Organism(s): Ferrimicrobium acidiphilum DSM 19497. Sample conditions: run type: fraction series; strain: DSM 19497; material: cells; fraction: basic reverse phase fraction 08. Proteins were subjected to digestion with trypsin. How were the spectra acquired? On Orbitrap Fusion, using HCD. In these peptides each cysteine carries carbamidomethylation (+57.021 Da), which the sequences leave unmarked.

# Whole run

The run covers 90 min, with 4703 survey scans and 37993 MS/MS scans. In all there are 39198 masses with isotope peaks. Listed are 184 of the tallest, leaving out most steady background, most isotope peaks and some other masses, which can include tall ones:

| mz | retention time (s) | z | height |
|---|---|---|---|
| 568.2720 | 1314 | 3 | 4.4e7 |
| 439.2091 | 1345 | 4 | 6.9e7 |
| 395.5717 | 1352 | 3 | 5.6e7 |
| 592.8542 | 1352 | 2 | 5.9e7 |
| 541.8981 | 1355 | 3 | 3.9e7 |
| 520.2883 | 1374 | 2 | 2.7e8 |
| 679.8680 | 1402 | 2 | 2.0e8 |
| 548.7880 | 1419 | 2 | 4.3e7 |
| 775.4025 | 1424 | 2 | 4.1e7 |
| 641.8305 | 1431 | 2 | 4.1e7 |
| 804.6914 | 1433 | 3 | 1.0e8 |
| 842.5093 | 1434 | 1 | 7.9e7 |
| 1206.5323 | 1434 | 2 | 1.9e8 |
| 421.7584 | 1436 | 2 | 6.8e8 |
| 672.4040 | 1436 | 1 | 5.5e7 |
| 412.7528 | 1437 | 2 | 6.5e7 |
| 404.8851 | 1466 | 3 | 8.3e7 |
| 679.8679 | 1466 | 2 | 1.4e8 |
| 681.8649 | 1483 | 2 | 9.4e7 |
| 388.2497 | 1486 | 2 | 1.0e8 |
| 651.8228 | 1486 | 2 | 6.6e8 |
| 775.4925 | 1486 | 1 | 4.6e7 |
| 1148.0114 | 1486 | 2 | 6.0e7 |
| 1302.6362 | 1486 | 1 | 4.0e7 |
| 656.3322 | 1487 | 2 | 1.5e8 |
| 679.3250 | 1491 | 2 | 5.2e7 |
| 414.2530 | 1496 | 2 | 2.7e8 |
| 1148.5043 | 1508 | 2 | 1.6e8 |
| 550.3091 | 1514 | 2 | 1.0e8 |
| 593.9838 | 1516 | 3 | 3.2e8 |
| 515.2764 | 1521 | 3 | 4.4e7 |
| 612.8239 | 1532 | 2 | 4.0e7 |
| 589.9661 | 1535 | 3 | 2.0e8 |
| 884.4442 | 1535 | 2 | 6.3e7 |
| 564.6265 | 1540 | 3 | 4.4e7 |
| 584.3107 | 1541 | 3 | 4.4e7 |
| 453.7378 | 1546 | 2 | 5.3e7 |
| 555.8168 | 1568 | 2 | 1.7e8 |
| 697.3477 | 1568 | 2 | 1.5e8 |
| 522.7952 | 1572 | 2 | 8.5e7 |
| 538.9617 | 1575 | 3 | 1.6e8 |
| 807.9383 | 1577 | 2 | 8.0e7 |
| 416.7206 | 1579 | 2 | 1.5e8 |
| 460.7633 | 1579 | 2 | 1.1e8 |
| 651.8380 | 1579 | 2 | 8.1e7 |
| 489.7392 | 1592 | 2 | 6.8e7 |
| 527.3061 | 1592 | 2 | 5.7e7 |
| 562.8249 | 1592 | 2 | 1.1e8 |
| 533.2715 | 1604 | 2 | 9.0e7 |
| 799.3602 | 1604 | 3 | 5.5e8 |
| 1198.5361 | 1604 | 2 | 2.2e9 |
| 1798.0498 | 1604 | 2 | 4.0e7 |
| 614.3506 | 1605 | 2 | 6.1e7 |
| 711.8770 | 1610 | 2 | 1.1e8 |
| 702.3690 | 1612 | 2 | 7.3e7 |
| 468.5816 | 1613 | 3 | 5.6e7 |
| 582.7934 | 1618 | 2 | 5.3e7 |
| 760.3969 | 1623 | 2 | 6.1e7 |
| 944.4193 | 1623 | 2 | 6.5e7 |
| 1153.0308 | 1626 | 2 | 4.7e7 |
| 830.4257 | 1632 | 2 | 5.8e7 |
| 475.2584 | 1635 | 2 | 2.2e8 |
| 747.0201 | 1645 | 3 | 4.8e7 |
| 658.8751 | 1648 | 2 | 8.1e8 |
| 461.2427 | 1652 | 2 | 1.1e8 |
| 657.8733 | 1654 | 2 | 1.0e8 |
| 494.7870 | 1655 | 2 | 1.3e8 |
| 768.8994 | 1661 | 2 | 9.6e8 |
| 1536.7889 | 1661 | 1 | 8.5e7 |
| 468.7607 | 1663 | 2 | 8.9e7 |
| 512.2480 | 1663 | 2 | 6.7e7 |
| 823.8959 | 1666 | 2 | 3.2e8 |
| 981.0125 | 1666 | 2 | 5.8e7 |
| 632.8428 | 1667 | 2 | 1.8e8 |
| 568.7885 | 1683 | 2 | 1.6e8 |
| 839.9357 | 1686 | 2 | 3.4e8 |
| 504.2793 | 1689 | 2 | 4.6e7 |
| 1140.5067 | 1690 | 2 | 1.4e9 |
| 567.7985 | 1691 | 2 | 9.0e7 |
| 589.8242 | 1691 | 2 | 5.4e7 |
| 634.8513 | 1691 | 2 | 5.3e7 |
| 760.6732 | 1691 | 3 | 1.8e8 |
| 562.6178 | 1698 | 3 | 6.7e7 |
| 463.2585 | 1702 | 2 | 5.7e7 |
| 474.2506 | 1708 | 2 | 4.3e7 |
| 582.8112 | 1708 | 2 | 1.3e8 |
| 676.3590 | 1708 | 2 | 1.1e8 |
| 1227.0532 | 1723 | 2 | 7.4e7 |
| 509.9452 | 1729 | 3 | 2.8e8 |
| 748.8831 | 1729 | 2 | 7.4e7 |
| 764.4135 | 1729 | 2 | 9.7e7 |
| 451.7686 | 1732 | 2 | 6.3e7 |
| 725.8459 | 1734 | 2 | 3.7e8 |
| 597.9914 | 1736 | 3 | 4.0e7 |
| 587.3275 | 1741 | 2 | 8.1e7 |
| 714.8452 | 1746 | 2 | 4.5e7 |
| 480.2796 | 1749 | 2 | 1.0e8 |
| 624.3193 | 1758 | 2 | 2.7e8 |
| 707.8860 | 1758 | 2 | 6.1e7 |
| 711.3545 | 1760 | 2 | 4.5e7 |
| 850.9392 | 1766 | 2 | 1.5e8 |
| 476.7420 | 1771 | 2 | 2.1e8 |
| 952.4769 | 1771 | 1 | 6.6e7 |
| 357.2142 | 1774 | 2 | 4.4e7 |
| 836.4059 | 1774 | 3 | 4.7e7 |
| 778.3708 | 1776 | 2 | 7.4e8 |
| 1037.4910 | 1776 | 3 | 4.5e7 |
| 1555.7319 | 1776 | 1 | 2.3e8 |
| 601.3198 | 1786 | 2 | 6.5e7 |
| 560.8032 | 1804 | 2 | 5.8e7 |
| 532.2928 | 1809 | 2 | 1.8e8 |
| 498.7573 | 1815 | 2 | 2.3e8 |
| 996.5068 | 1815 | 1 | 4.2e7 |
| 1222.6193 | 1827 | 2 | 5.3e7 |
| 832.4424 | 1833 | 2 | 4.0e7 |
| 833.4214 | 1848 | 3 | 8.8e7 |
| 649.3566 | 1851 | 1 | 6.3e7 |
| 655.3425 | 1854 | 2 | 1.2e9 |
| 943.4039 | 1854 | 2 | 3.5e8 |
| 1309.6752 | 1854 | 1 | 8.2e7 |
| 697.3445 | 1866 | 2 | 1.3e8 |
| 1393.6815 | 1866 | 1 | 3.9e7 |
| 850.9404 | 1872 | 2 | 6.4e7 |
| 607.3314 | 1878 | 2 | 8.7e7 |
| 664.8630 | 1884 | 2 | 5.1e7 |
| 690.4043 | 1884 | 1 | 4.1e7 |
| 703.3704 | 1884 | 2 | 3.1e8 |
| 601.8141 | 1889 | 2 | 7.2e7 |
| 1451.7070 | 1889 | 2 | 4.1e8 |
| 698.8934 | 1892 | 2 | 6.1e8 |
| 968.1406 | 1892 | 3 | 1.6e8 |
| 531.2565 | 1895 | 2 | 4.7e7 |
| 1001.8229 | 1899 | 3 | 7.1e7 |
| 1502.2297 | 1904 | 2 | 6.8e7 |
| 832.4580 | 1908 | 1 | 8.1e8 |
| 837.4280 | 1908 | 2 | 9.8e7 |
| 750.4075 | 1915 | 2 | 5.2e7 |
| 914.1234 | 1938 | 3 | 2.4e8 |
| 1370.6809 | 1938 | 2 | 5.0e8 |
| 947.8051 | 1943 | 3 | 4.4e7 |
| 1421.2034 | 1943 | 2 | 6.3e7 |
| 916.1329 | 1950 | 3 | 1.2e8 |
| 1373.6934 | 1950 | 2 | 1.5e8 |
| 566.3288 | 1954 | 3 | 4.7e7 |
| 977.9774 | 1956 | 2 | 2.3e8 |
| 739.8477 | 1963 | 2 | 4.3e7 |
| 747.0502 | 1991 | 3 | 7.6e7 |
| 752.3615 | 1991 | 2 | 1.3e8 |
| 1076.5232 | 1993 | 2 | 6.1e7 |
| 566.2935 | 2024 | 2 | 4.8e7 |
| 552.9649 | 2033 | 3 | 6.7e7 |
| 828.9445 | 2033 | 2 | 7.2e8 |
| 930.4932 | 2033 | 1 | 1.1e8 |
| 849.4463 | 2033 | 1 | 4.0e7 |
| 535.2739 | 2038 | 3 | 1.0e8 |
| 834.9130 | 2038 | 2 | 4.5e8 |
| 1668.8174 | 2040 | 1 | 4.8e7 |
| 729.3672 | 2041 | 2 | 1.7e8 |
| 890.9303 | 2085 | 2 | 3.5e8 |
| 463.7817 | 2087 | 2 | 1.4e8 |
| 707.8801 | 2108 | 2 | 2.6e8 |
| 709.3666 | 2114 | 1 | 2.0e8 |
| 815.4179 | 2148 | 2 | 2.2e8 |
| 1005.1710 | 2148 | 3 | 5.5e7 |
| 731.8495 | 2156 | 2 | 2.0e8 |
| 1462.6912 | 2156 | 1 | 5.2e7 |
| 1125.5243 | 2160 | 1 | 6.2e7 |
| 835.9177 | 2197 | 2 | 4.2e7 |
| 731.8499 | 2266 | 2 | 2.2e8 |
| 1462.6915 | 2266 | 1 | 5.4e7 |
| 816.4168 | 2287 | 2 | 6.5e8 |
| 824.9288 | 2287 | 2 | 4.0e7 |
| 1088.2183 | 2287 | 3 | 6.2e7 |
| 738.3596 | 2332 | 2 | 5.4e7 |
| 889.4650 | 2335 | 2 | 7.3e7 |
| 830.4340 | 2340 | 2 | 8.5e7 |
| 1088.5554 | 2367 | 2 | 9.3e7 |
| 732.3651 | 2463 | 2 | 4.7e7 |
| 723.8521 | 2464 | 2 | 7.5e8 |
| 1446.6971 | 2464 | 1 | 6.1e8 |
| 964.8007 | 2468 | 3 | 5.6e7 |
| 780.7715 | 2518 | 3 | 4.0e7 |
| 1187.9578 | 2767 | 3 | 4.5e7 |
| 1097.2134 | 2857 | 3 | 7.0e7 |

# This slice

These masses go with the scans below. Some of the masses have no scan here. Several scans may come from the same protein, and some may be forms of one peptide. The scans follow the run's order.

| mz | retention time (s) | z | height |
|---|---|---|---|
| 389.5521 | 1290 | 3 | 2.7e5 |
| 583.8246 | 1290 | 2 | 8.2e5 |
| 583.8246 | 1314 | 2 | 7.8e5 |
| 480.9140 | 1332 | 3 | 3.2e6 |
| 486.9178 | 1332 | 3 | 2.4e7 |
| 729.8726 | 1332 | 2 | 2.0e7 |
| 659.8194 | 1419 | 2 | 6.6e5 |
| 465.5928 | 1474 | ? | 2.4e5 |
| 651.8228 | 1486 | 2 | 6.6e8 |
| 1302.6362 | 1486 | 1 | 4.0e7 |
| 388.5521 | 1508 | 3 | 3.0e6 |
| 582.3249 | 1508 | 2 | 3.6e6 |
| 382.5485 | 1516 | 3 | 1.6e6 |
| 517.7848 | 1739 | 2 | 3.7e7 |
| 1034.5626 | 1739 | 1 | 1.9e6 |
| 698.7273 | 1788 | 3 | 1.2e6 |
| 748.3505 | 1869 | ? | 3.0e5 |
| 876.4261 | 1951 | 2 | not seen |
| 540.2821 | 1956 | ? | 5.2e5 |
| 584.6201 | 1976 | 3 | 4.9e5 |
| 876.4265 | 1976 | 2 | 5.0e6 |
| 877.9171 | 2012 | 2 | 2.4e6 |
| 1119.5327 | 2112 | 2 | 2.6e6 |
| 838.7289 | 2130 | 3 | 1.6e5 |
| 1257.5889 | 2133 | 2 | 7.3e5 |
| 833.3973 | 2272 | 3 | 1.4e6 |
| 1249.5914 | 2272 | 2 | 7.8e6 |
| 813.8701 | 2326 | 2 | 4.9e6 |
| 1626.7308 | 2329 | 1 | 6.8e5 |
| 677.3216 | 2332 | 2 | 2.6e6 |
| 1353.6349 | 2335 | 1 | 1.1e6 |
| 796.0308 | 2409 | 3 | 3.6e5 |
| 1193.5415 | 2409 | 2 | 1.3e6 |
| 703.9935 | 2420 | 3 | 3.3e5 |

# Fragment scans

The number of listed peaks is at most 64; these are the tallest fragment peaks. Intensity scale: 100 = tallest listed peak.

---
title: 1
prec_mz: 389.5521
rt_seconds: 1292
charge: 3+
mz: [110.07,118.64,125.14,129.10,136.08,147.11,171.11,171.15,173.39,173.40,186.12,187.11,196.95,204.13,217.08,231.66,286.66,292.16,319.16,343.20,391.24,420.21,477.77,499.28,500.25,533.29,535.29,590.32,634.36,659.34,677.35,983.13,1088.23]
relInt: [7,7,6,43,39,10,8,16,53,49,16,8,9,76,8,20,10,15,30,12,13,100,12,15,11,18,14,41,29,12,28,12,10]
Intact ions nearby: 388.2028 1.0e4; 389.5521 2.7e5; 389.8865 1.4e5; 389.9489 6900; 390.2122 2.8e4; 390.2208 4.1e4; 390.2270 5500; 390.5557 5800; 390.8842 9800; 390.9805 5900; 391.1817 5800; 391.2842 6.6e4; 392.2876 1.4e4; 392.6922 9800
ID: YKVVSGLTN[+0.9840]GK
P(correct): 99%
From: Heme-binding protein A (hbpA, A0A0D8FTQ9)
Identified fragments: 129.10 is y1-H2O+; 136.08 is Imm-Y; 147.11 is y1+; 171.11 is int. GL; 186.12 is y2-H2O+; 187.11 is y2-NH3+; 204.13 is y2+; 217.08 is int. TN[+0.9840]; 286.66 is y6-H2O++; 292.16 is b2+; 319.16 is y3+; 343.20 is int. VVSG; 391.24 is b3+; 420.21 is y4+; 533.29 is y5+; 590.32 is y6+; 634.36 is b6+; 659.34 is y7-H2O+; 677.35 is y7+

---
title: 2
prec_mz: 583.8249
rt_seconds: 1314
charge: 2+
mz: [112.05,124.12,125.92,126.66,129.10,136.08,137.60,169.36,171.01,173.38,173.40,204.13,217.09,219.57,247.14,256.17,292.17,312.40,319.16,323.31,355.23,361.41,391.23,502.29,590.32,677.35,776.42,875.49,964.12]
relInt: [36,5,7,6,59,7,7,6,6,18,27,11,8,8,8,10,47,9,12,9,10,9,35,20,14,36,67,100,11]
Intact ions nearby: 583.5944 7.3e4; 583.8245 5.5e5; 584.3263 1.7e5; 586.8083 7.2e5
The same neutral mass as scan 1, at another charge and at about the same time. The peaks in common include scan 1's b2+, b3+, y2+, y3+ and y7+.
ID: YKVVSGLTN[+0.9840]GK
P(correct): 95%
From: Heme-binding protein A (hbpA, A0A0D8FTQ9)
Identified fragments: 129.10 is y1-H2O+; 136.08 is Imm-Y; 204.13 is y2+; 292.17 is b2+; 319.16 is y3+; 391.23 is b3+; 502.29 is y10++; 677.35 is y7+; 776.42 is y8+; 875.49 is y9+

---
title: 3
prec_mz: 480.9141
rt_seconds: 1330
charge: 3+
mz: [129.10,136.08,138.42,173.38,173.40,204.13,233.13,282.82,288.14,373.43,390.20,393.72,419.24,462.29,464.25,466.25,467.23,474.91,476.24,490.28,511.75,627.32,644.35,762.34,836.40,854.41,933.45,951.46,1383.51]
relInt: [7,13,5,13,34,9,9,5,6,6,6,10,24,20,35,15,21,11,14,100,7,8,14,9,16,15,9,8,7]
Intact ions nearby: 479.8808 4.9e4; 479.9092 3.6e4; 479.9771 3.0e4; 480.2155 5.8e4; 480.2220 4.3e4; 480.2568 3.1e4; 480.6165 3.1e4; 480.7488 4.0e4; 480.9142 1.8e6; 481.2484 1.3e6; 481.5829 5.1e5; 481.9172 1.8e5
ID: RVYAPGS[-18.0106]TYPYGK
P(correct): 55%
Runners-up: RVYAPGST[-18.0106]YPYGK [35%]
Same sequence; the site is what is uncertain.
From: Heme-binding protein A (hbpA, A0A0D8FTQ9)
Identified fragments under the best match: 129.10 is y1-H2O+; 136.08 is Imm-Y; 204.13 is y2+; 390.20 is y7-H2O++; 419.24 is b3+; 462.29 is a4+; 464.25 is y4+; 467.23 is y9-H2O++; 474.91 is precursor-H2O+++; 476.24 is y9++; 490.28 is b4+; 511.75 is y10++; 627.32 is y5+; 644.35 is b6+; 836.40 is y8-H2O+; 854.41 is y8+; 933.45 is y9-H2O+; 951.46 is y9+

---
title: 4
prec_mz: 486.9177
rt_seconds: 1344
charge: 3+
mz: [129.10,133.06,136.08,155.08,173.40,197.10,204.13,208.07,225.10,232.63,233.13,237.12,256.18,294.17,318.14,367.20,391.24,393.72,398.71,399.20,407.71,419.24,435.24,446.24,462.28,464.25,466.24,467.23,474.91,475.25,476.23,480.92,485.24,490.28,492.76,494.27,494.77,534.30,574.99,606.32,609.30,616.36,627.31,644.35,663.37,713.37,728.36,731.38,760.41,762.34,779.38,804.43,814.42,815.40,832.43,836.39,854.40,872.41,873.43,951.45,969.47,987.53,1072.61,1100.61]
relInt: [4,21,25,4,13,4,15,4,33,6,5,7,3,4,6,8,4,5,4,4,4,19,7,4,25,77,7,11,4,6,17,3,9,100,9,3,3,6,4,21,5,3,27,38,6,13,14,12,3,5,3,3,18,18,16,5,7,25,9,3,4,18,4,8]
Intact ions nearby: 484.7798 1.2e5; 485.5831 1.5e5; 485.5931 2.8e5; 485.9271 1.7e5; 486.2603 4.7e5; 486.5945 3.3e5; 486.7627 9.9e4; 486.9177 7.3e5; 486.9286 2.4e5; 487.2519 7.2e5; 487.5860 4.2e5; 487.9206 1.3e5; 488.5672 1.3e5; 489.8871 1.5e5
ID: RVYAPGSTYPYGK
P(correct): 99%
From: Heme-binding protein A (hbpA, A0A0D8FTQ9)
Identified fragments: 129.10 is y1-H2O+; 136.08 is Imm-Y; 155.08 is int. PG; 204.13 is y2+; 232.63 is y4++; 256.18 is b2+; 294.17 is b5++; 318.14 is int. PYG; 367.20 is y3+; 391.24 is a3+; 407.71 is b8-H2O++; 419.24 is b3+; 446.24 is y4-H2O+; 462.28 is a4+; 464.25 is y4+; 476.23 is y9-H2O++; 480.92 is precursor-H2O+++; 485.24 is y9++; 490.28 is b4+; 616.36 is a6+; 627.31 is y5+; 644.35 is b6+; 713.37 is b7-H2O+; 728.36 is y6+; 731.38 is b7+; 804.43 is a8+; 814.42 is b8-H2O+; 832.43 is b8+; 854.40 is y8-H2O+; 872.41 is y8+; 951.45 is y9-H2O+; 969.47 is y9+

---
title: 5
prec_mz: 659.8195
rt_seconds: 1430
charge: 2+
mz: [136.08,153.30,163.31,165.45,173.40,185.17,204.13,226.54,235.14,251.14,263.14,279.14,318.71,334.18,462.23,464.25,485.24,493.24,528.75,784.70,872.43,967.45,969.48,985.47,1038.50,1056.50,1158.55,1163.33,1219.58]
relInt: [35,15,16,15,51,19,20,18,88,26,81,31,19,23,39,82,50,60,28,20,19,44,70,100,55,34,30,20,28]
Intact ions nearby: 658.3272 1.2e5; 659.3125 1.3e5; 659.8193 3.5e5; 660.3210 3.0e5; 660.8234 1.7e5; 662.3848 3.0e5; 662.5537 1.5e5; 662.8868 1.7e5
Compared with scan 4, this peptide measures about 140.11 Da lighter. Shared peaks include scan 4's y2+, y4+ and y8+.
ID: VYAP[+15.9949]GSTYPYGK
P(correct): 90%
From: Heme-binding protein A (hbpA, A0A0D8FTQ9)
Identified fragments: 136.08 is Imm-Y; 204.13 is y2+; 235.14 is a2+; 263.14 is b2+; 334.18 is b3+; 464.25 is y4+; 493.24 is y9++; 528.75 is y10++; 872.43 is y8+; 967.45 is y9-H2O+; 985.47 is y9+; 1038.50 is y10-H2O+; 1056.50 is y10+; 1219.58 is y11+

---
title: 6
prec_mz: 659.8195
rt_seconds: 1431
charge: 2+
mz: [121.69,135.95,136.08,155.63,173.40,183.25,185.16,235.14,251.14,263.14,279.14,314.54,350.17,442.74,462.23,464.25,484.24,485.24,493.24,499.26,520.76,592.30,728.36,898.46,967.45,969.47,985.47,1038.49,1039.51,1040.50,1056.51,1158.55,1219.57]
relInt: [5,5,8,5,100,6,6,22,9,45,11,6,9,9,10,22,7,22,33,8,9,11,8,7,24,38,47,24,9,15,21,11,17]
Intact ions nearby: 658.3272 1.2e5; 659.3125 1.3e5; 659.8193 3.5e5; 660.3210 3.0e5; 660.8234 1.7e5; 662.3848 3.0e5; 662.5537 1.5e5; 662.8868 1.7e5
ID: VYAP[+15.9949]GSTYPYGK
P(correct): 35%
From: Heme-binding protein A (hbpA, A0A0D8FTQ9), if the peptide is right
Identified fragments: 136.08 is Imm-Y; 235.14 is a2+; 263.14 is b2+; 350.17 is y3-NH3+; 464.25 is y4+; 484.24 is y9-H2O++; 493.24 is y9++; 728.36 is y6+; 967.45 is y9-H2O+; 985.47 is y9+; 1038.49 is y10-H2O+; 1056.51 is y10+; 1219.57 is y11+

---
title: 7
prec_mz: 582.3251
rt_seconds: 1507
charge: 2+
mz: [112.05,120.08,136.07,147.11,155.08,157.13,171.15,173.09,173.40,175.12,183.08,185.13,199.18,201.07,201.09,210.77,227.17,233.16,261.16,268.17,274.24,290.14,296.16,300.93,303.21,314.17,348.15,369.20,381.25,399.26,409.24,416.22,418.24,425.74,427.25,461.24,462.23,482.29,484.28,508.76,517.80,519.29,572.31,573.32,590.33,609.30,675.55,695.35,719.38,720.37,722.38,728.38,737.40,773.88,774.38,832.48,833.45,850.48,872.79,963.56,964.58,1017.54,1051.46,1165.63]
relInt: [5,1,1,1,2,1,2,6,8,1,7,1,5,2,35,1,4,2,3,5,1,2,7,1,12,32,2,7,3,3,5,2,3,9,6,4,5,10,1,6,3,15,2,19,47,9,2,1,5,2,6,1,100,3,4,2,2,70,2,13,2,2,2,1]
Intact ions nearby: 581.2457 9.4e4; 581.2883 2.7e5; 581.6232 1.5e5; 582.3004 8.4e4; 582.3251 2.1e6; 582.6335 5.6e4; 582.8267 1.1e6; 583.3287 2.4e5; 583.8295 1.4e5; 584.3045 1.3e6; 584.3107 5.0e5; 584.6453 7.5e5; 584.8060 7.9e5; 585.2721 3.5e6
ID: Q[+0.9840]AILFATDRK
P(correct): 99%
From: Heme-binding protein A (hbpA, A0A0D8FTQ9)
Identified fragments: 120.08 is Imm-F; 147.11 is y1+; 157.13 is int. AI-CO; 173.09 is a2+; 183.08 is b2-H2O+; 185.13 is int. AI; 199.18 is int. IL-CO; 201.09 is b2+; 227.17 is int. IL; 233.16 is int. LF-CO; 261.16 is int. LF; 296.16 is b3-H2O+; 303.21 is y2+; 314.17 is b3+; 369.20 is y6++; 399.26 is a4+; 409.24 is b4-H2O+; 418.24 is y3+; 425.74 is y7++; 427.25 is b4+; 482.29 is y8++; 517.80 is y9++; 519.29 is y4+; 572.31 is y5-H2O+; 573.32 is precursor-H2O++; 590.33 is y5+; 719.38 is y6-H2O+; 720.37 is y6-NH3+; 737.40 is y6+; 832.48 is y7-H2O+; 833.45 is y7-NH3+; 850.48 is y7+; 963.56 is y8+; 1017.54 is b9+

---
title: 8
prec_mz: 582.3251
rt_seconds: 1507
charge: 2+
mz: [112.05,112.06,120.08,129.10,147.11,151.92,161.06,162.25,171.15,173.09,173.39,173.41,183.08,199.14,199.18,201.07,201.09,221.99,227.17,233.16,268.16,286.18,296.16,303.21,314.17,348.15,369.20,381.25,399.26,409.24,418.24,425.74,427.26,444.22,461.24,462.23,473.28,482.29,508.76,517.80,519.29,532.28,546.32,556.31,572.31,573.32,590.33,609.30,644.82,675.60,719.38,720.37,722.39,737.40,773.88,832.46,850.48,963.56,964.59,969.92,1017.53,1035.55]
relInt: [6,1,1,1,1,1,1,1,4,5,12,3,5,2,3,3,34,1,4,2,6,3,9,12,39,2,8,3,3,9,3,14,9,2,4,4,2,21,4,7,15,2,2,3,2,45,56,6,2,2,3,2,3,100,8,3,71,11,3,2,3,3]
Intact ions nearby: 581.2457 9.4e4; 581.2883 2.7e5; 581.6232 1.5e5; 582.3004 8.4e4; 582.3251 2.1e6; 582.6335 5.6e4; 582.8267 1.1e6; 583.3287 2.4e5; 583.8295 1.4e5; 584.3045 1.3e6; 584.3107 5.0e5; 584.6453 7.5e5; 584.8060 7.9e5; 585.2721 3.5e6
The same precursor as scan 7 and at about the same time. The peaks in common include scan 7's y5+, y6+, y6++, y7+, y7++, y8+, y8++ and y9++.
ID: Q[+0.9840]AILFATDRK
P(correct): 99%
From: Heme-binding protein A (hbpA, A0A0D8FTQ9)
Identified fragments: 120.08 is Imm-F; 129.10 is y1-H2O+; 147.11 is y1+; 173.09 is a2+; 183.08 is b2-H2O+; 199.18 is int. IL-CO; 201.09 is b2+; 227.17 is int. IL; 286.18 is a3+; 296.16 is b3-H2O+; 303.21 is y2+; 314.17 is b3+; 369.20 is y6++; 399.26 is a4+; 409.24 is b4-H2O+; 418.24 is y3+; 425.74 is y7++; 427.26 is b4+; 444.22 is int. ATDR; 473.28 is y8-H2O++; 482.29 is y8++; 517.80 is y9++; 519.29 is y4+; 556.31 is b5-H2O+; 572.31 is y5-H2O+; 573.32 is precursor-H2O++; 590.33 is y5+; 719.38 is y6-H2O+; 720.37 is y6-NH3+; 737.40 is y6+; 832.46 is y7-H2O+; 850.48 is y7+; 963.56 is y8+; 1017.53 is b9+

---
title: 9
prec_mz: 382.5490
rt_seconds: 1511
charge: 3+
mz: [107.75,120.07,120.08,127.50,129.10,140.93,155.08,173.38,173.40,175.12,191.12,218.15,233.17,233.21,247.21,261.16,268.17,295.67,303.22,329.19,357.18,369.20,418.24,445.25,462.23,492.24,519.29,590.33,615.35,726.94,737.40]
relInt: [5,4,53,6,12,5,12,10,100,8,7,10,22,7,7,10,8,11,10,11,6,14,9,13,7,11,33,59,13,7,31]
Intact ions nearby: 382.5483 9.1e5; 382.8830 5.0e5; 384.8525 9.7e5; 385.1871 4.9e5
Against scan 7, the neutral mass is about 18.01 Da lighter. Shared peaks include scan 7's y2+, y3+, y4+, y5+, y6+ and y6++.
ID: [-17.0265]-QAILFATDRK
P(correct): 99%
From: Heme-binding protein A (hbpA, A0A0D8FTQ9)
Identified fragments: 120.08 is Imm-F; 129.10 is y1-H2O+; 155.08 is a2+; 233.17 is int. LF-CO; 261.16 is int. LF; 268.17 is a3+; 295.67 is y5++; 303.22 is y2+; 369.20 is y6++; 418.24 is y3+; 519.29 is y4+; 590.33 is y5+; 737.40 is y6+

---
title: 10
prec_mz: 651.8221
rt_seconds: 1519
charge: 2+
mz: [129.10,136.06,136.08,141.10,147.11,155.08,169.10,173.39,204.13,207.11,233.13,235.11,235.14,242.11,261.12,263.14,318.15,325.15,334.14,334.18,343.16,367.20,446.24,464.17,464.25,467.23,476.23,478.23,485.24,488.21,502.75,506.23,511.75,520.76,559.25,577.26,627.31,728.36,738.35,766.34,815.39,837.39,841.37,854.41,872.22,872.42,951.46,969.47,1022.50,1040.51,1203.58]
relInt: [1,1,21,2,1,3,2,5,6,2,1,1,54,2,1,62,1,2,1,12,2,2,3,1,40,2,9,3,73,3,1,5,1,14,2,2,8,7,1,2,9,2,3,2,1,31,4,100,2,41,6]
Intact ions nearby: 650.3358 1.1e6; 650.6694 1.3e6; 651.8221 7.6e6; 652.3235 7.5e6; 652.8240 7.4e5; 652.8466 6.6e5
Against scan 5, this peptide measures about 15.99 Da lighter. The peaks in common include that scan's b2+, b3+, y2+, y4+ and y8+. Moved by the same mass, divided by the ion's charge: that scan's y9+ to 969.47, y9++ to 485.24, y10+ to 1040.51, y10++ to 520.76, y11+ to 1203.58.
ID: VYAPGSTYPYGK
P(correct): 99%
From: Heme-binding protein A (hbpA, A0A0D8FTQ9)
Identified fragments: 129.10 is y1-H2O+; 136.08 is Imm-Y; 141.10 is int. AP-CO; 147.11 is y1+; 155.08 is int. PG; 169.10 is int. AP; 204.13 is y2+; 233.13 is int. YP-CO; 235.14 is a2+; 242.11 is int. PGS; 261.12 is int. YP; 263.14 is b2+; 318.15 is int. PYG; 334.18 is b3+; 343.16 is int. PGST; 367.20 is y3+; 446.24 is y4-H2O+; 464.25 is y4+; 476.23 is y9-H2O++; 485.24 is y9++; 506.23 is int. PGSTY; 511.75 is y10-H2O++; 520.76 is y10++; 627.31 is y5+; 728.36 is y6+; 815.39 is y7+; 854.41 is y8-H2O+; 872.42 is y8+; 951.46 is y9-H2O+; 969.47 is y9+; 1022.50 is y10-H2O+; 1040.51 is y10+; 1203.58 is y11+

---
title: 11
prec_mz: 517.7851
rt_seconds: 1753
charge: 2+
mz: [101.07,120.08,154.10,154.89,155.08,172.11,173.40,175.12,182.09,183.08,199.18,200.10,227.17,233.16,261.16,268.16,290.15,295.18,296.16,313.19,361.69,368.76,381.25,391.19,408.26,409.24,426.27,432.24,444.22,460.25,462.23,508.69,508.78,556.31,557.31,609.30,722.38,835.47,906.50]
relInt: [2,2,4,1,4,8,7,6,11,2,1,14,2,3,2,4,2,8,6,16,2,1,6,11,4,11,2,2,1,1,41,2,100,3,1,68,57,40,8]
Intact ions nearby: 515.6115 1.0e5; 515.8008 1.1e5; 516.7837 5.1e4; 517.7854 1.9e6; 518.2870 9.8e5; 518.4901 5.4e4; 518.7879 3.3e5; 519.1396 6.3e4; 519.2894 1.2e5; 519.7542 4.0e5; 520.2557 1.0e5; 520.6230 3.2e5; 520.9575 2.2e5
ID: QAILFATDR
P(correct): 99%
From: Heme-binding protein A (hbpA, A0A0D8FTQ9)
Identified fragments: 101.07 is a1+; 120.08 is Imm-F; 172.11 is a2+; 175.12 is y1+; 182.09 is b2-H2O+; 183.08 is b2-NH3+; 199.18 is int. IL-CO; 200.10 is b2+; 227.17 is int. IL; 233.16 is int. LF-CO; 261.16 is int. LF; 290.15 is y2+; 295.18 is b3-H2O+; 296.16 is b3-NH3+; 313.19 is b3+; 361.69 is y6++; 391.19 is y3+; 408.26 is b4-H2O+; 409.24 is b4-NH3+; 426.27 is b4+; 444.22 is y4-H2O+; 462.23 is y4+; 508.78 is precursor-H2O++; 556.31 is b5-NH3+; 609.30 is y5+; 722.38 is y6+; 835.47 is y7+; 906.50 is y8+

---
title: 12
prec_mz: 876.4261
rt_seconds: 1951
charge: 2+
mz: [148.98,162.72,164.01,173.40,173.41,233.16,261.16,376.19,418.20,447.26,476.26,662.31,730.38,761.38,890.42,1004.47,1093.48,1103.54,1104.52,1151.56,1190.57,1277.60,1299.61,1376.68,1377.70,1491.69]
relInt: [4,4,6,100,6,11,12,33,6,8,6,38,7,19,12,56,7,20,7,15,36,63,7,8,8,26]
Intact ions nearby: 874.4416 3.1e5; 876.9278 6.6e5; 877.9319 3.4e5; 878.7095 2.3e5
ID: IFDVSSVNQ[+0.9840]VGSDQ[+0.9840]VR
P(correct): 95%
From: Heme-binding protein A (hbpA, A0A0D8FTQ9)
Identified fragments: 233.16 is a2+; 261.16 is b2+; 376.19 is b3+; 662.31 is y6+; 730.38 is b7-H2O+; 761.38 is y7+; 890.42 is y8+; 1004.47 is y9+; 1103.54 is y10+; 1190.57 is y11+; 1277.60 is y12+; 1376.68 is y13+; 1491.69 is y14+

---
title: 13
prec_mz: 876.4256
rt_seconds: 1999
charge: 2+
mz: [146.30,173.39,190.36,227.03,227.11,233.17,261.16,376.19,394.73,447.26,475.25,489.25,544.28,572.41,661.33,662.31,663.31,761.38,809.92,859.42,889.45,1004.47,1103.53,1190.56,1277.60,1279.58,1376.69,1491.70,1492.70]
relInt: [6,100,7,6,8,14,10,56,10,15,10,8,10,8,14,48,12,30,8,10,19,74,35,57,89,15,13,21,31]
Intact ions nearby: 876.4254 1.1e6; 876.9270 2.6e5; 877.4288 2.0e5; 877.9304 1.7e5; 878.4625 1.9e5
Same precursor as scan 12. A modification may sit on another residue here, which would move the fragments between the two sites. The peaks in common include scan 12's y6+, y7+, y9+, y10+, y11+, y12+, y13+ and y14+.
ID: IFDVSSVN[+0.9840]QVGSDQ[+0.9840]VR
P(correct): 90%
Runners-up: IFDVSSVNQ[+0.9840]VGSDQ[+0.9840]VR [5%]
Same sequence; the site is what is uncertain.
From: Heme-binding protein A (hbpA, A0A0D8FTQ9)
Identified fragments under the best match: 233.17 is a2+; 261.16 is b2+; 376.19 is b3+; 447.26 is a4+; 475.25 is b4+; 544.28 is b5-H2O+; 662.31 is y6+; 761.38 is y7+; 889.45 is y8+; 1004.47 is y9+; 1103.53 is y10+; 1190.56 is y11+; 1277.60 is y12+; 1376.69 is y13+; 1491.70 is y14+; 1492.70 is y14+ 13C

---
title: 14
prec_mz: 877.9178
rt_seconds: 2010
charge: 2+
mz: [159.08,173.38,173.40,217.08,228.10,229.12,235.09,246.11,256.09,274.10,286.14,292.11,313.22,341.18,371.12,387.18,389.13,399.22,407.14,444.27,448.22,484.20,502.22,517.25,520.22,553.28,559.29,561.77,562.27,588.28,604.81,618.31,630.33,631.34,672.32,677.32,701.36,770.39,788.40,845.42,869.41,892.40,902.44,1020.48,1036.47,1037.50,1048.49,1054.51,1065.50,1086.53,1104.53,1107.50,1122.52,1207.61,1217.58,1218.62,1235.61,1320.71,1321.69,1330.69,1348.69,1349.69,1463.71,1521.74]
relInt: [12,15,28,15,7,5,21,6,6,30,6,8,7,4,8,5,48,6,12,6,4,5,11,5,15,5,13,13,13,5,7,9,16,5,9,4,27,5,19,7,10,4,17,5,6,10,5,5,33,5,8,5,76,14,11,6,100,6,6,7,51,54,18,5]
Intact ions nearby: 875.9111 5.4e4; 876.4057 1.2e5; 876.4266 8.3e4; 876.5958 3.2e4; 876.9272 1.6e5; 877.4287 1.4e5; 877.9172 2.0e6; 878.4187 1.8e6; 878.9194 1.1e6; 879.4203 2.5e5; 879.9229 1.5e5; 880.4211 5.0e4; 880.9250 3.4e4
ID: KAIMDAASGGYGLIDGTD
P(correct): 99%
From: Heme-binding protein A (hbpA, A0A0D8FTQ9)
Identified fragments: 159.08 is int. AS; 217.08 is y2-H2O+; 229.12 is int. ID; 235.09 is y2+; 274.10 is y3-H2O+; 286.14 is int. IDG; 292.11 is y3+; 313.22 is b3+; 387.18 is int. IDGT; 389.13 is y4-H2O+; 399.22 is int. GLID; 407.14 is y4+; 444.27 is b4+; 502.22 is y5-H2O+; 520.22 is y5+; 559.29 is b5+; 561.77 is b12++; 562.27 is b12++ 13C; 618.31 is b13++; 630.33 is b6+; 672.32 is y7-H2O+; 701.36 is b7+; 770.39 is b8-H2O+; 788.40 is b8+; 845.42 is b9+; 892.40 is y9-H2O+; 902.44 is b10+; 1065.50 is b11+; 1107.50 is y12-H2O+; 1122.52 is b12+; 1207.61 is a13+; 1235.61 is b13+; 1330.69 is b14-H2O+; 1348.69 is b14+; 1349.69 is b14+ 13C; 1463.71 is b15+

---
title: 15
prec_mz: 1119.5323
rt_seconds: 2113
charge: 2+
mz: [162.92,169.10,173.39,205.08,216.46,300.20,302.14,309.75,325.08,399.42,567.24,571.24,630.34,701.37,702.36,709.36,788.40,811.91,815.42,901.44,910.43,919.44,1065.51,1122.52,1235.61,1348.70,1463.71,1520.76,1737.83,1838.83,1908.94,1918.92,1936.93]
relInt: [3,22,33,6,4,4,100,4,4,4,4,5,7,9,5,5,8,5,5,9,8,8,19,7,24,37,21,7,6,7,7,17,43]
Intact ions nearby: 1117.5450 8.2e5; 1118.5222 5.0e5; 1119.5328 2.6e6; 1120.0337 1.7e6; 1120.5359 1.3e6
Compared with scan 14, the neutral mass is about 483.23 Da heavier. Recurring here: that scan's b6+, b7+, b8+, b11+, b12+, b13+, b14+ and b15+.
ID: KAIMDAASGGYGLIDGTDTVPAD
P(correct): 99%
From: Heme-binding protein A (hbpA, A0A0D8FTQ9)
Identified fragments: 169.10 is int. PA; 205.08 is y2+; 302.14 is y3+; 630.34 is b6+; 701.37 is b7+; 788.40 is b8+; 910.43 is b19-H2O++; 919.44 is b19++; 1065.51 is b11+; 1122.52 is b12+; 1235.61 is b13+; 1348.70 is b14+; 1463.71 is b15+; 1520.76 is b16+; 1908.94 is a20+; 1918.92 is b20-H2O+; 1936.93 is b20+

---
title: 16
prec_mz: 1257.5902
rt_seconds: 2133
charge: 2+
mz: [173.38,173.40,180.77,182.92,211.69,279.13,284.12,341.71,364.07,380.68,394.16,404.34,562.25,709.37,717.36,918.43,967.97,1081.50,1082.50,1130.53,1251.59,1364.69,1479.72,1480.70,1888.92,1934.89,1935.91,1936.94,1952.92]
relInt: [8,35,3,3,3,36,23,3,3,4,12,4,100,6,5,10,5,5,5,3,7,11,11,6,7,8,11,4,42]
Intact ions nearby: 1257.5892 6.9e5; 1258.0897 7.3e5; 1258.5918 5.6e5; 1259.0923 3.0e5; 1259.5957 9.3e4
ID: KAIM[+15.9949]DAASGGYGLIDGTDTVPADPY
P(correct): 90%
From: Heme-binding protein A (hbpA, A0A0D8FTQ9)
Identified fragments: 279.13 is y2+; 284.12 is int. PAD; 394.16 is y3+; 562.25 is y5+; 717.36 is b7+; 918.43 is b10+; 967.97 is b20-H2O++; 1081.50 is b11+; 1082.50 is b11+ 13C; 1251.59 is b13+; 1364.69 is b14+; 1479.72 is b15+; 1888.92 is b20-CH4SO+; 1934.89 is b20-H2O+; 1935.91 is b20-NH3+; 1952.92 is b20+

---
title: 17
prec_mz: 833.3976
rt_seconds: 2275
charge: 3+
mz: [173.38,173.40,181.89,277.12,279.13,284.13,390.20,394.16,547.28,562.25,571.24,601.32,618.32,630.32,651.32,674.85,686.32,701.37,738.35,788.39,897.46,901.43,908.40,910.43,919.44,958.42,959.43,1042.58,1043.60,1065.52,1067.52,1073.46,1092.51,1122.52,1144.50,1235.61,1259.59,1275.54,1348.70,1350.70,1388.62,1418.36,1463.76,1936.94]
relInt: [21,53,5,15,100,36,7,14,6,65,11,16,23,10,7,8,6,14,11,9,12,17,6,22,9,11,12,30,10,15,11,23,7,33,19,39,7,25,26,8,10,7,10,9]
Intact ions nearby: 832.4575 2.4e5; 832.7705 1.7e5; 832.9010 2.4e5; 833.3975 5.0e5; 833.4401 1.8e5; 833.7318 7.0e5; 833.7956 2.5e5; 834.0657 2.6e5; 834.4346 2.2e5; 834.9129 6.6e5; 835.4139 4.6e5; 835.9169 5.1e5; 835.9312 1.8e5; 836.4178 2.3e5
Relative to scan 16, the neutral mass is about 15.99 Da lighter. The peaks in common include scan 16's y2+, y3+ and y5+. Shifted by that mass: scan 16's b7+ to 701.37, b11+ to 1065.52, b13+ to 1235.61, b14+ to 1348.70, b20+ to 1936.94.
ID: KAIMDAASGGYGLIDGTDTVPADPY
P(correct): 90%
From: Heme-binding protein A (hbpA, A0A0D8FTQ9)
Identified fragments: 279.13 is y2+; 284.13 is int. PAD; 394.16 is y3+; 562.25 is y5+; 630.32 is b6+; 674.85 is b14++; 701.37 is b7+; 788.39 is b8+; 910.43 is b19-H2O++; 919.44 is b19++; 1065.52 is b11+; 1122.52 is b12+; 1235.61 is b13+; 1348.70 is b14+; 1936.94 is b20+

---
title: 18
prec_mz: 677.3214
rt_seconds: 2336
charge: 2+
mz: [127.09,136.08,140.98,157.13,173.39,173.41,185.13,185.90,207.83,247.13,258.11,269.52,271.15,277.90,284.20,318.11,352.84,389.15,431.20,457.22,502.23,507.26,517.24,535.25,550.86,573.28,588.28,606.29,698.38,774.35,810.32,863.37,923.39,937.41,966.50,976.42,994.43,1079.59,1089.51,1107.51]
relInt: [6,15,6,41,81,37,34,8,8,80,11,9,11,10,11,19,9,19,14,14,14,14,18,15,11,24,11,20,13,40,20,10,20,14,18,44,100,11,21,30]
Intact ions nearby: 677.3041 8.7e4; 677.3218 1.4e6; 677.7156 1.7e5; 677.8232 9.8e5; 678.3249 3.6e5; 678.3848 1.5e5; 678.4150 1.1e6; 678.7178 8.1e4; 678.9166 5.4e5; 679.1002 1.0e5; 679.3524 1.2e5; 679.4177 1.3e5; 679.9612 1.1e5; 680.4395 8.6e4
ID: AIMDAASGGYGLID
P(correct): 99%
From: Heme-binding protein A (hbpA, A0A0D8FTQ9)
Identified fragments: 136.08 is Imm-Y; 157.13 is a2+; 185.13 is b2+; 247.13 is y2+; 258.11 is int. DAA; 284.20 is int. GLI; 318.11 is int. MDA; 389.15 is int. MDAA; 431.20 is b4+; 502.23 is b5+; 573.28 is b6+; 774.35 is b9+; 937.41 is b10+; 976.42 is b11-H2O+; 994.43 is b11+; 1089.51 is b12-H2O+; 1107.51 is b12+

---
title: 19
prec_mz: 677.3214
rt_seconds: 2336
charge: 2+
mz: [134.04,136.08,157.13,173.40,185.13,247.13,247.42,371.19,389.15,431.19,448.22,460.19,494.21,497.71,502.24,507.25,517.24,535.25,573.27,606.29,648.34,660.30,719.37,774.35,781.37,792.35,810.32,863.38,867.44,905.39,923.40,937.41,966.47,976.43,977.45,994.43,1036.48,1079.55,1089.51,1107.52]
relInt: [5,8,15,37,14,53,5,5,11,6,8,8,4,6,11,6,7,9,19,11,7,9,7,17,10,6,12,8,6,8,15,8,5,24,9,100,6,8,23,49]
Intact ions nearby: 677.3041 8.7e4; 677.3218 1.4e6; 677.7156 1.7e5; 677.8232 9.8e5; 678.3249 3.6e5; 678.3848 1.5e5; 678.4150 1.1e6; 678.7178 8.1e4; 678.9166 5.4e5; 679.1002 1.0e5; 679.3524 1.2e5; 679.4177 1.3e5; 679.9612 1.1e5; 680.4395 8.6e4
Same precursor as scan 18 and at about the same time. The peaks in common include that scan's b4+, b5+, b6+, b9+, b10+, b11+, b12+ and y2+.
ID: AIMDAASGGYGLID
P(correct): 99%
From: Heme-binding protein A (hbpA, A0A0D8FTQ9)
Identified fragments: 134.04 is y1+; 136.08 is Imm-Y; 157.13 is a2+; 185.13 is b2+; 247.13 is y2+; 389.15 is int. MDAA; 431.19 is b4+; 502.24 is b5+; 573.27 is b6+; 660.30 is b7+; 774.35 is b9+; 781.37 is y8+; 937.41 is b10+; 976.43 is b11-H2O+; 994.43 is b11+; 1089.51 is b12-H2O+; 1107.52 is b12+

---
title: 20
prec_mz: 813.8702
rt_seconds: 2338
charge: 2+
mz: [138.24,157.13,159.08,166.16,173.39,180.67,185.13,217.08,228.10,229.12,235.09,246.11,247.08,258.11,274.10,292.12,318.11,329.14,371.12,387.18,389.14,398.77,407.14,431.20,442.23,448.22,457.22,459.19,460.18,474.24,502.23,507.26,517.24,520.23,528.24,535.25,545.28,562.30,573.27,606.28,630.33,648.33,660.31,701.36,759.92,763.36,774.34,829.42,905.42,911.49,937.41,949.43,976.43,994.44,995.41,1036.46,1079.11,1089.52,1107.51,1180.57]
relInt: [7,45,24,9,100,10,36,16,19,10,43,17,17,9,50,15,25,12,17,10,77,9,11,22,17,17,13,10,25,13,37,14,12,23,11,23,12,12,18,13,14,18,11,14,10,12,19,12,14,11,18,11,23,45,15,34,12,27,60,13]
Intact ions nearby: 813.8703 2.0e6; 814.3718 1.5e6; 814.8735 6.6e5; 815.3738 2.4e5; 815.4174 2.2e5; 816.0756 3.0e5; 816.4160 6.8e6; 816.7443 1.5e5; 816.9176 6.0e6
Compared with scan 14, this peptide measures about 128.10 Da lighter. Shared peaks include that scan's y2+, y3+, y4+ and y5+. Shifted by that mass: that scan's b3+ to 185.13 (b2+ here), b5+ to 431.20 (b4+ here), b6+ to 502.23 (b5+ here), b7+ to 573.27 (b6+ here), b8+ to 660.31 (b7+ here).
ID: AIMDAASGGYGLIDGTD
P(correct): 99%
From: Heme-binding protein A (hbpA, A0A0D8FTQ9)
Identified fragments: 157.13 is a2+; 159.08 is int. AS; 185.13 is b2+; 217.08 is y2-H2O+; 235.09 is y2+; 247.08 is int. MD; 258.11 is int. DAA; 274.10 is y3-H2O+; 292.12 is y3+; 318.11 is int. MDA; 389.14 is y4-H2O+; 407.14 is y4+; 431.20 is b4+; 474.24 is a5+; 502.23 is b5+; 520.23 is y5+; 545.28 is a6+; 573.27 is b6+; 660.31 is b7+; 774.34 is b9+; 937.41 is b10+; 949.43 is y10-H2O+; 976.43 is b11-H2O+; 994.44 is b11+; 1036.46 is y11-H2O+; 1089.52 is b12-H2O+; 1107.51 is b12+

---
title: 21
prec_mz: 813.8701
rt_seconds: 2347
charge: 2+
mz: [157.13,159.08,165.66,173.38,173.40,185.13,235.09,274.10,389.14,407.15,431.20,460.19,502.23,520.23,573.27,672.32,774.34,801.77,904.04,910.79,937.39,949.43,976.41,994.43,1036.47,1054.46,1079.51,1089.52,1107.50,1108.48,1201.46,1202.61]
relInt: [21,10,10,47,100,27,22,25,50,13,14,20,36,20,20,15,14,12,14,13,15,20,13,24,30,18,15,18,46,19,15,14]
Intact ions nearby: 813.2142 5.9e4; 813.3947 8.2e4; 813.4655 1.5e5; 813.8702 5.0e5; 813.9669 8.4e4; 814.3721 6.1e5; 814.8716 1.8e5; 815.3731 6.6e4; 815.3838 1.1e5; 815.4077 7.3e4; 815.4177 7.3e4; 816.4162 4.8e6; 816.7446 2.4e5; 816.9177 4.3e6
The same precursor as scan 20 and at about the same time. The peaks in common include that scan's b6+, b9+, b10+, b11+, b12+, y2+, y4+ and y5+.
ID: AIMDAASGGYGLIDGTD
P(correct): 99%
From: Heme-binding protein A (hbpA, A0A0D8FTQ9)
Identified fragments: 157.13 is a2+; 159.08 is int. AS; 185.13 is b2+; 235.09 is y2+; 274.10 is y3-H2O+; 389.14 is y4-H2O+; 407.15 is y4+; 431.20 is b4+; 502.23 is b5+; 520.23 is y5+; 573.27 is b6+; 672.32 is y7-H2O+; 774.34 is b9+; 937.39 is b10+; 949.43 is y10-H2O+; 976.41 is b11-H2O+; 994.43 is b11+; 1036.47 is y11-H2O+; 1054.46 is y11+; 1089.52 is b12-H2O+; 1107.50 is b12+; 1202.61 is b13-H2O+

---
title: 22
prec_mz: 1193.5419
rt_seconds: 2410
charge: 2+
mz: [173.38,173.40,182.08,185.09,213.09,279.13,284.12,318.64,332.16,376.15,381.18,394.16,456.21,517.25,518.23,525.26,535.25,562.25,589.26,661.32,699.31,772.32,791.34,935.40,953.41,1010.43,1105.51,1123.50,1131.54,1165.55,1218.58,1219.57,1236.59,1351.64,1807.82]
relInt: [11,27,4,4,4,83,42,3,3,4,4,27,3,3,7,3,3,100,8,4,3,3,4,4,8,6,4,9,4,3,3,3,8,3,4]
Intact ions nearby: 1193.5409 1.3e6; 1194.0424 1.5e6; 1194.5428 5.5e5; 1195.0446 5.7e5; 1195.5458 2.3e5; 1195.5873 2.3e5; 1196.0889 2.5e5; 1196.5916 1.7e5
Against scan 16, this peptide measures about 128.10 Da lighter. Recurring here: scan 16's y2+, y3+ and y5+. Shifted by that mass: scan 16's b7+ to 589.26 (b6+ here), b11+ to 953.41 (b10+ here), b13+ to 1123.50 (b12+ here), b14+ to 1236.59 (b13+ here), b15+ to 1351.64 (b14+ here).
ID: AIM[+15.9949]DAASGGYGLIDGTDTVPADPY
P(correct): 99%
From: Heme-binding protein A (hbpA, A0A0D8FTQ9)
Identified fragments: 182.08 is y1+; 185.09 is int. DP-CO; 213.09 is int. DP; 279.13 is y2+; 284.12 is int. PAD; 332.16 is b3+; 376.15 is y3-H2O+; 381.18 is int. PADP; 394.16 is y3+; 518.23 is b5+; 562.25 is y5+; 589.26 is b6+; 661.32 is y6+; 772.32 is b9-H2O+; 935.40 is b10-H2O+; 953.41 is b10+; 1010.43 is b11+; 1105.51 is b12-H2O+; 1123.50 is b12+; 1218.58 is b13-H2O+; 1236.59 is b13+; 1351.64 is b14+

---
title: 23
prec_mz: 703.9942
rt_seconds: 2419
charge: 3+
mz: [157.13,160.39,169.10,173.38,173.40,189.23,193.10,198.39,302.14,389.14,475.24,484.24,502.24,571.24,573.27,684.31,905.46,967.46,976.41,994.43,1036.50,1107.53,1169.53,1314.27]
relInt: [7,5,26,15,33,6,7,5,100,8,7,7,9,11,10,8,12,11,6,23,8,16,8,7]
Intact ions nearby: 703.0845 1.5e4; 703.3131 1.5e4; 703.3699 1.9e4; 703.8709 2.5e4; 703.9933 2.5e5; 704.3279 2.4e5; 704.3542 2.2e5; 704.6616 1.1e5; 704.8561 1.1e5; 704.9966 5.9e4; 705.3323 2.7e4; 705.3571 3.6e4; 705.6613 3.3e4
Against scan 15, this peptide measures about 128.09 Da lighter. The peaks in common include scan 15's y3+. Moved by the same mass: that scan's b6+ to 502.24 (b5+ here), b7+ to 573.27 (b6+ here), b12+ to 994.43 (b11+ here), b13+ to 1107.53 (b12+ here).
ID: AIMDAASGGYGLIDGTDTVPAD
P(correct): 60%
From: Heme-binding protein A (hbpA, A0A0D8FTQ9), if the peptide is right
Identified fragments: 157.13 is a2+; 169.10 is int. PA; 302.14 is y3+; 484.24 is y5-H2O+; 502.24 is b5+; 573.27 is b6+; 976.41 is b11-H2O+; 994.43 is b11+; 1107.53 is b12+

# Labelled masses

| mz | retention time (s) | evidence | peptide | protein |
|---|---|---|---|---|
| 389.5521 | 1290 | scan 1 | YKVVSGLTN[+0.9840]GK | hbpA |
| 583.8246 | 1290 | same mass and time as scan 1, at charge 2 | YKVVSGLTN[+0.9840]GK | hbpA |
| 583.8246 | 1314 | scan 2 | YKVVSGLTN[+0.9840]GK | hbpA |
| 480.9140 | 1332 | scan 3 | RVYAPGS[-18.0106]TYPYGK (site uncertain) | hbpA |
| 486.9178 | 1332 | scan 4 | RVYAPGSTYPYGK | hbpA |
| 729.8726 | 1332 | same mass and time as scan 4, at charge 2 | RVYAPGSTYPYGK | hbpA |
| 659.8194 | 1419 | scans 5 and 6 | VYAP[+15.9949]GSTYPYGK | hbpA |
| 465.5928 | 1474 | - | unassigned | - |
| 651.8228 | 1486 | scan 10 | VYAPGSTYPYGK | hbpA |
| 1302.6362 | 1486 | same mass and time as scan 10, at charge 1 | VYAPGSTYPYGK | hbpA |
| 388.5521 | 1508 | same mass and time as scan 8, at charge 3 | Q[+0.9840]AILFATDRK | hbpA |
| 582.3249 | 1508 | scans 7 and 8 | Q[+0.9840]AILFATDRK | hbpA |
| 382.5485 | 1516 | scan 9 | [-17.0265]-QAILFATDRK | hbpA |
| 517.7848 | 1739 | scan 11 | QAILFATDR | hbpA |
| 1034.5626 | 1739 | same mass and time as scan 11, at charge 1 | QAILFATDR | hbpA |
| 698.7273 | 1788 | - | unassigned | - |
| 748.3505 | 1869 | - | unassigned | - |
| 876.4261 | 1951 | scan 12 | IFDVSSVNQ[+0.9840]VGSDQ[+0.9840]VR | hbpA |
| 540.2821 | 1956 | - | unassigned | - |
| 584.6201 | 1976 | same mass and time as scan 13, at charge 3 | IFDVSSVN[+0.9840]QVGSDQ[+0.9840]VR (site uncertain) | hbpA |
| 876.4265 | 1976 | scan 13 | IFDVSSVN[+0.9840]QVGSDQ[+0.9840]VR (site uncertain) | hbpA |
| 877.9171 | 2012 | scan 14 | KAIMDAASGGYGLIDGTD | hbpA |
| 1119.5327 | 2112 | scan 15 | KAIMDAASGGYGLIDGTDTVPAD | hbpA |
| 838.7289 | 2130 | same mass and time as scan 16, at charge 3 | KAIM[+15.9949]DAASGGYGLIDGTDTVPADPY | hbpA |
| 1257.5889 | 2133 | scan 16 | KAIM[+15.9949]DAASGGYGLIDGTDTVPADPY | hbpA |
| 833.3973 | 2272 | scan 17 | KAIMDAASGGYGLIDGTDTVPADPY | hbpA |
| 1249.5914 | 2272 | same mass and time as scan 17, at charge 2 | KAIMDAASGGYGLIDGTDTVPADPY | hbpA |
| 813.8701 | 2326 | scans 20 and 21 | AIMDAASGGYGLIDGTD | hbpA |
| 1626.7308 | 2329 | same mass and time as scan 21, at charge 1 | AIMDAASGGYGLIDGTD | hbpA |
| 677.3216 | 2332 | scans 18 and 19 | AIMDAASGGYGLID | hbpA |
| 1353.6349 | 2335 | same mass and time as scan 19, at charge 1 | AIMDAASGGYGLID | hbpA |
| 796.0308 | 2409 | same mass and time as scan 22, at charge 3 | AIM[+15.9949]DAASGGYGLIDGTDTVPADPY | hbpA |
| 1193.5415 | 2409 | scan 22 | AIM[+15.9949]DAASGGYGLIDGTDTVPADPY | hbpA |
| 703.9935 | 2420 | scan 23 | AIMDAASGGYGLIDGTDTVPAD (uncertain) | hbpA, if the peptide is right |

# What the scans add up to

- Scans 1, 2, 3, 4, 5, 7, 8, 9, 10, 11, 12, 13, 14, 15, 16, 17, 18, 19, 20, 21 and 22: 12 peptides of Heme-binding protein A (hbpA, A0A0D8FTQ9). These scans cover residues 132-160, 271-281 and 300-333 of its 525 residues. Scans 6 and 23 may belong here too.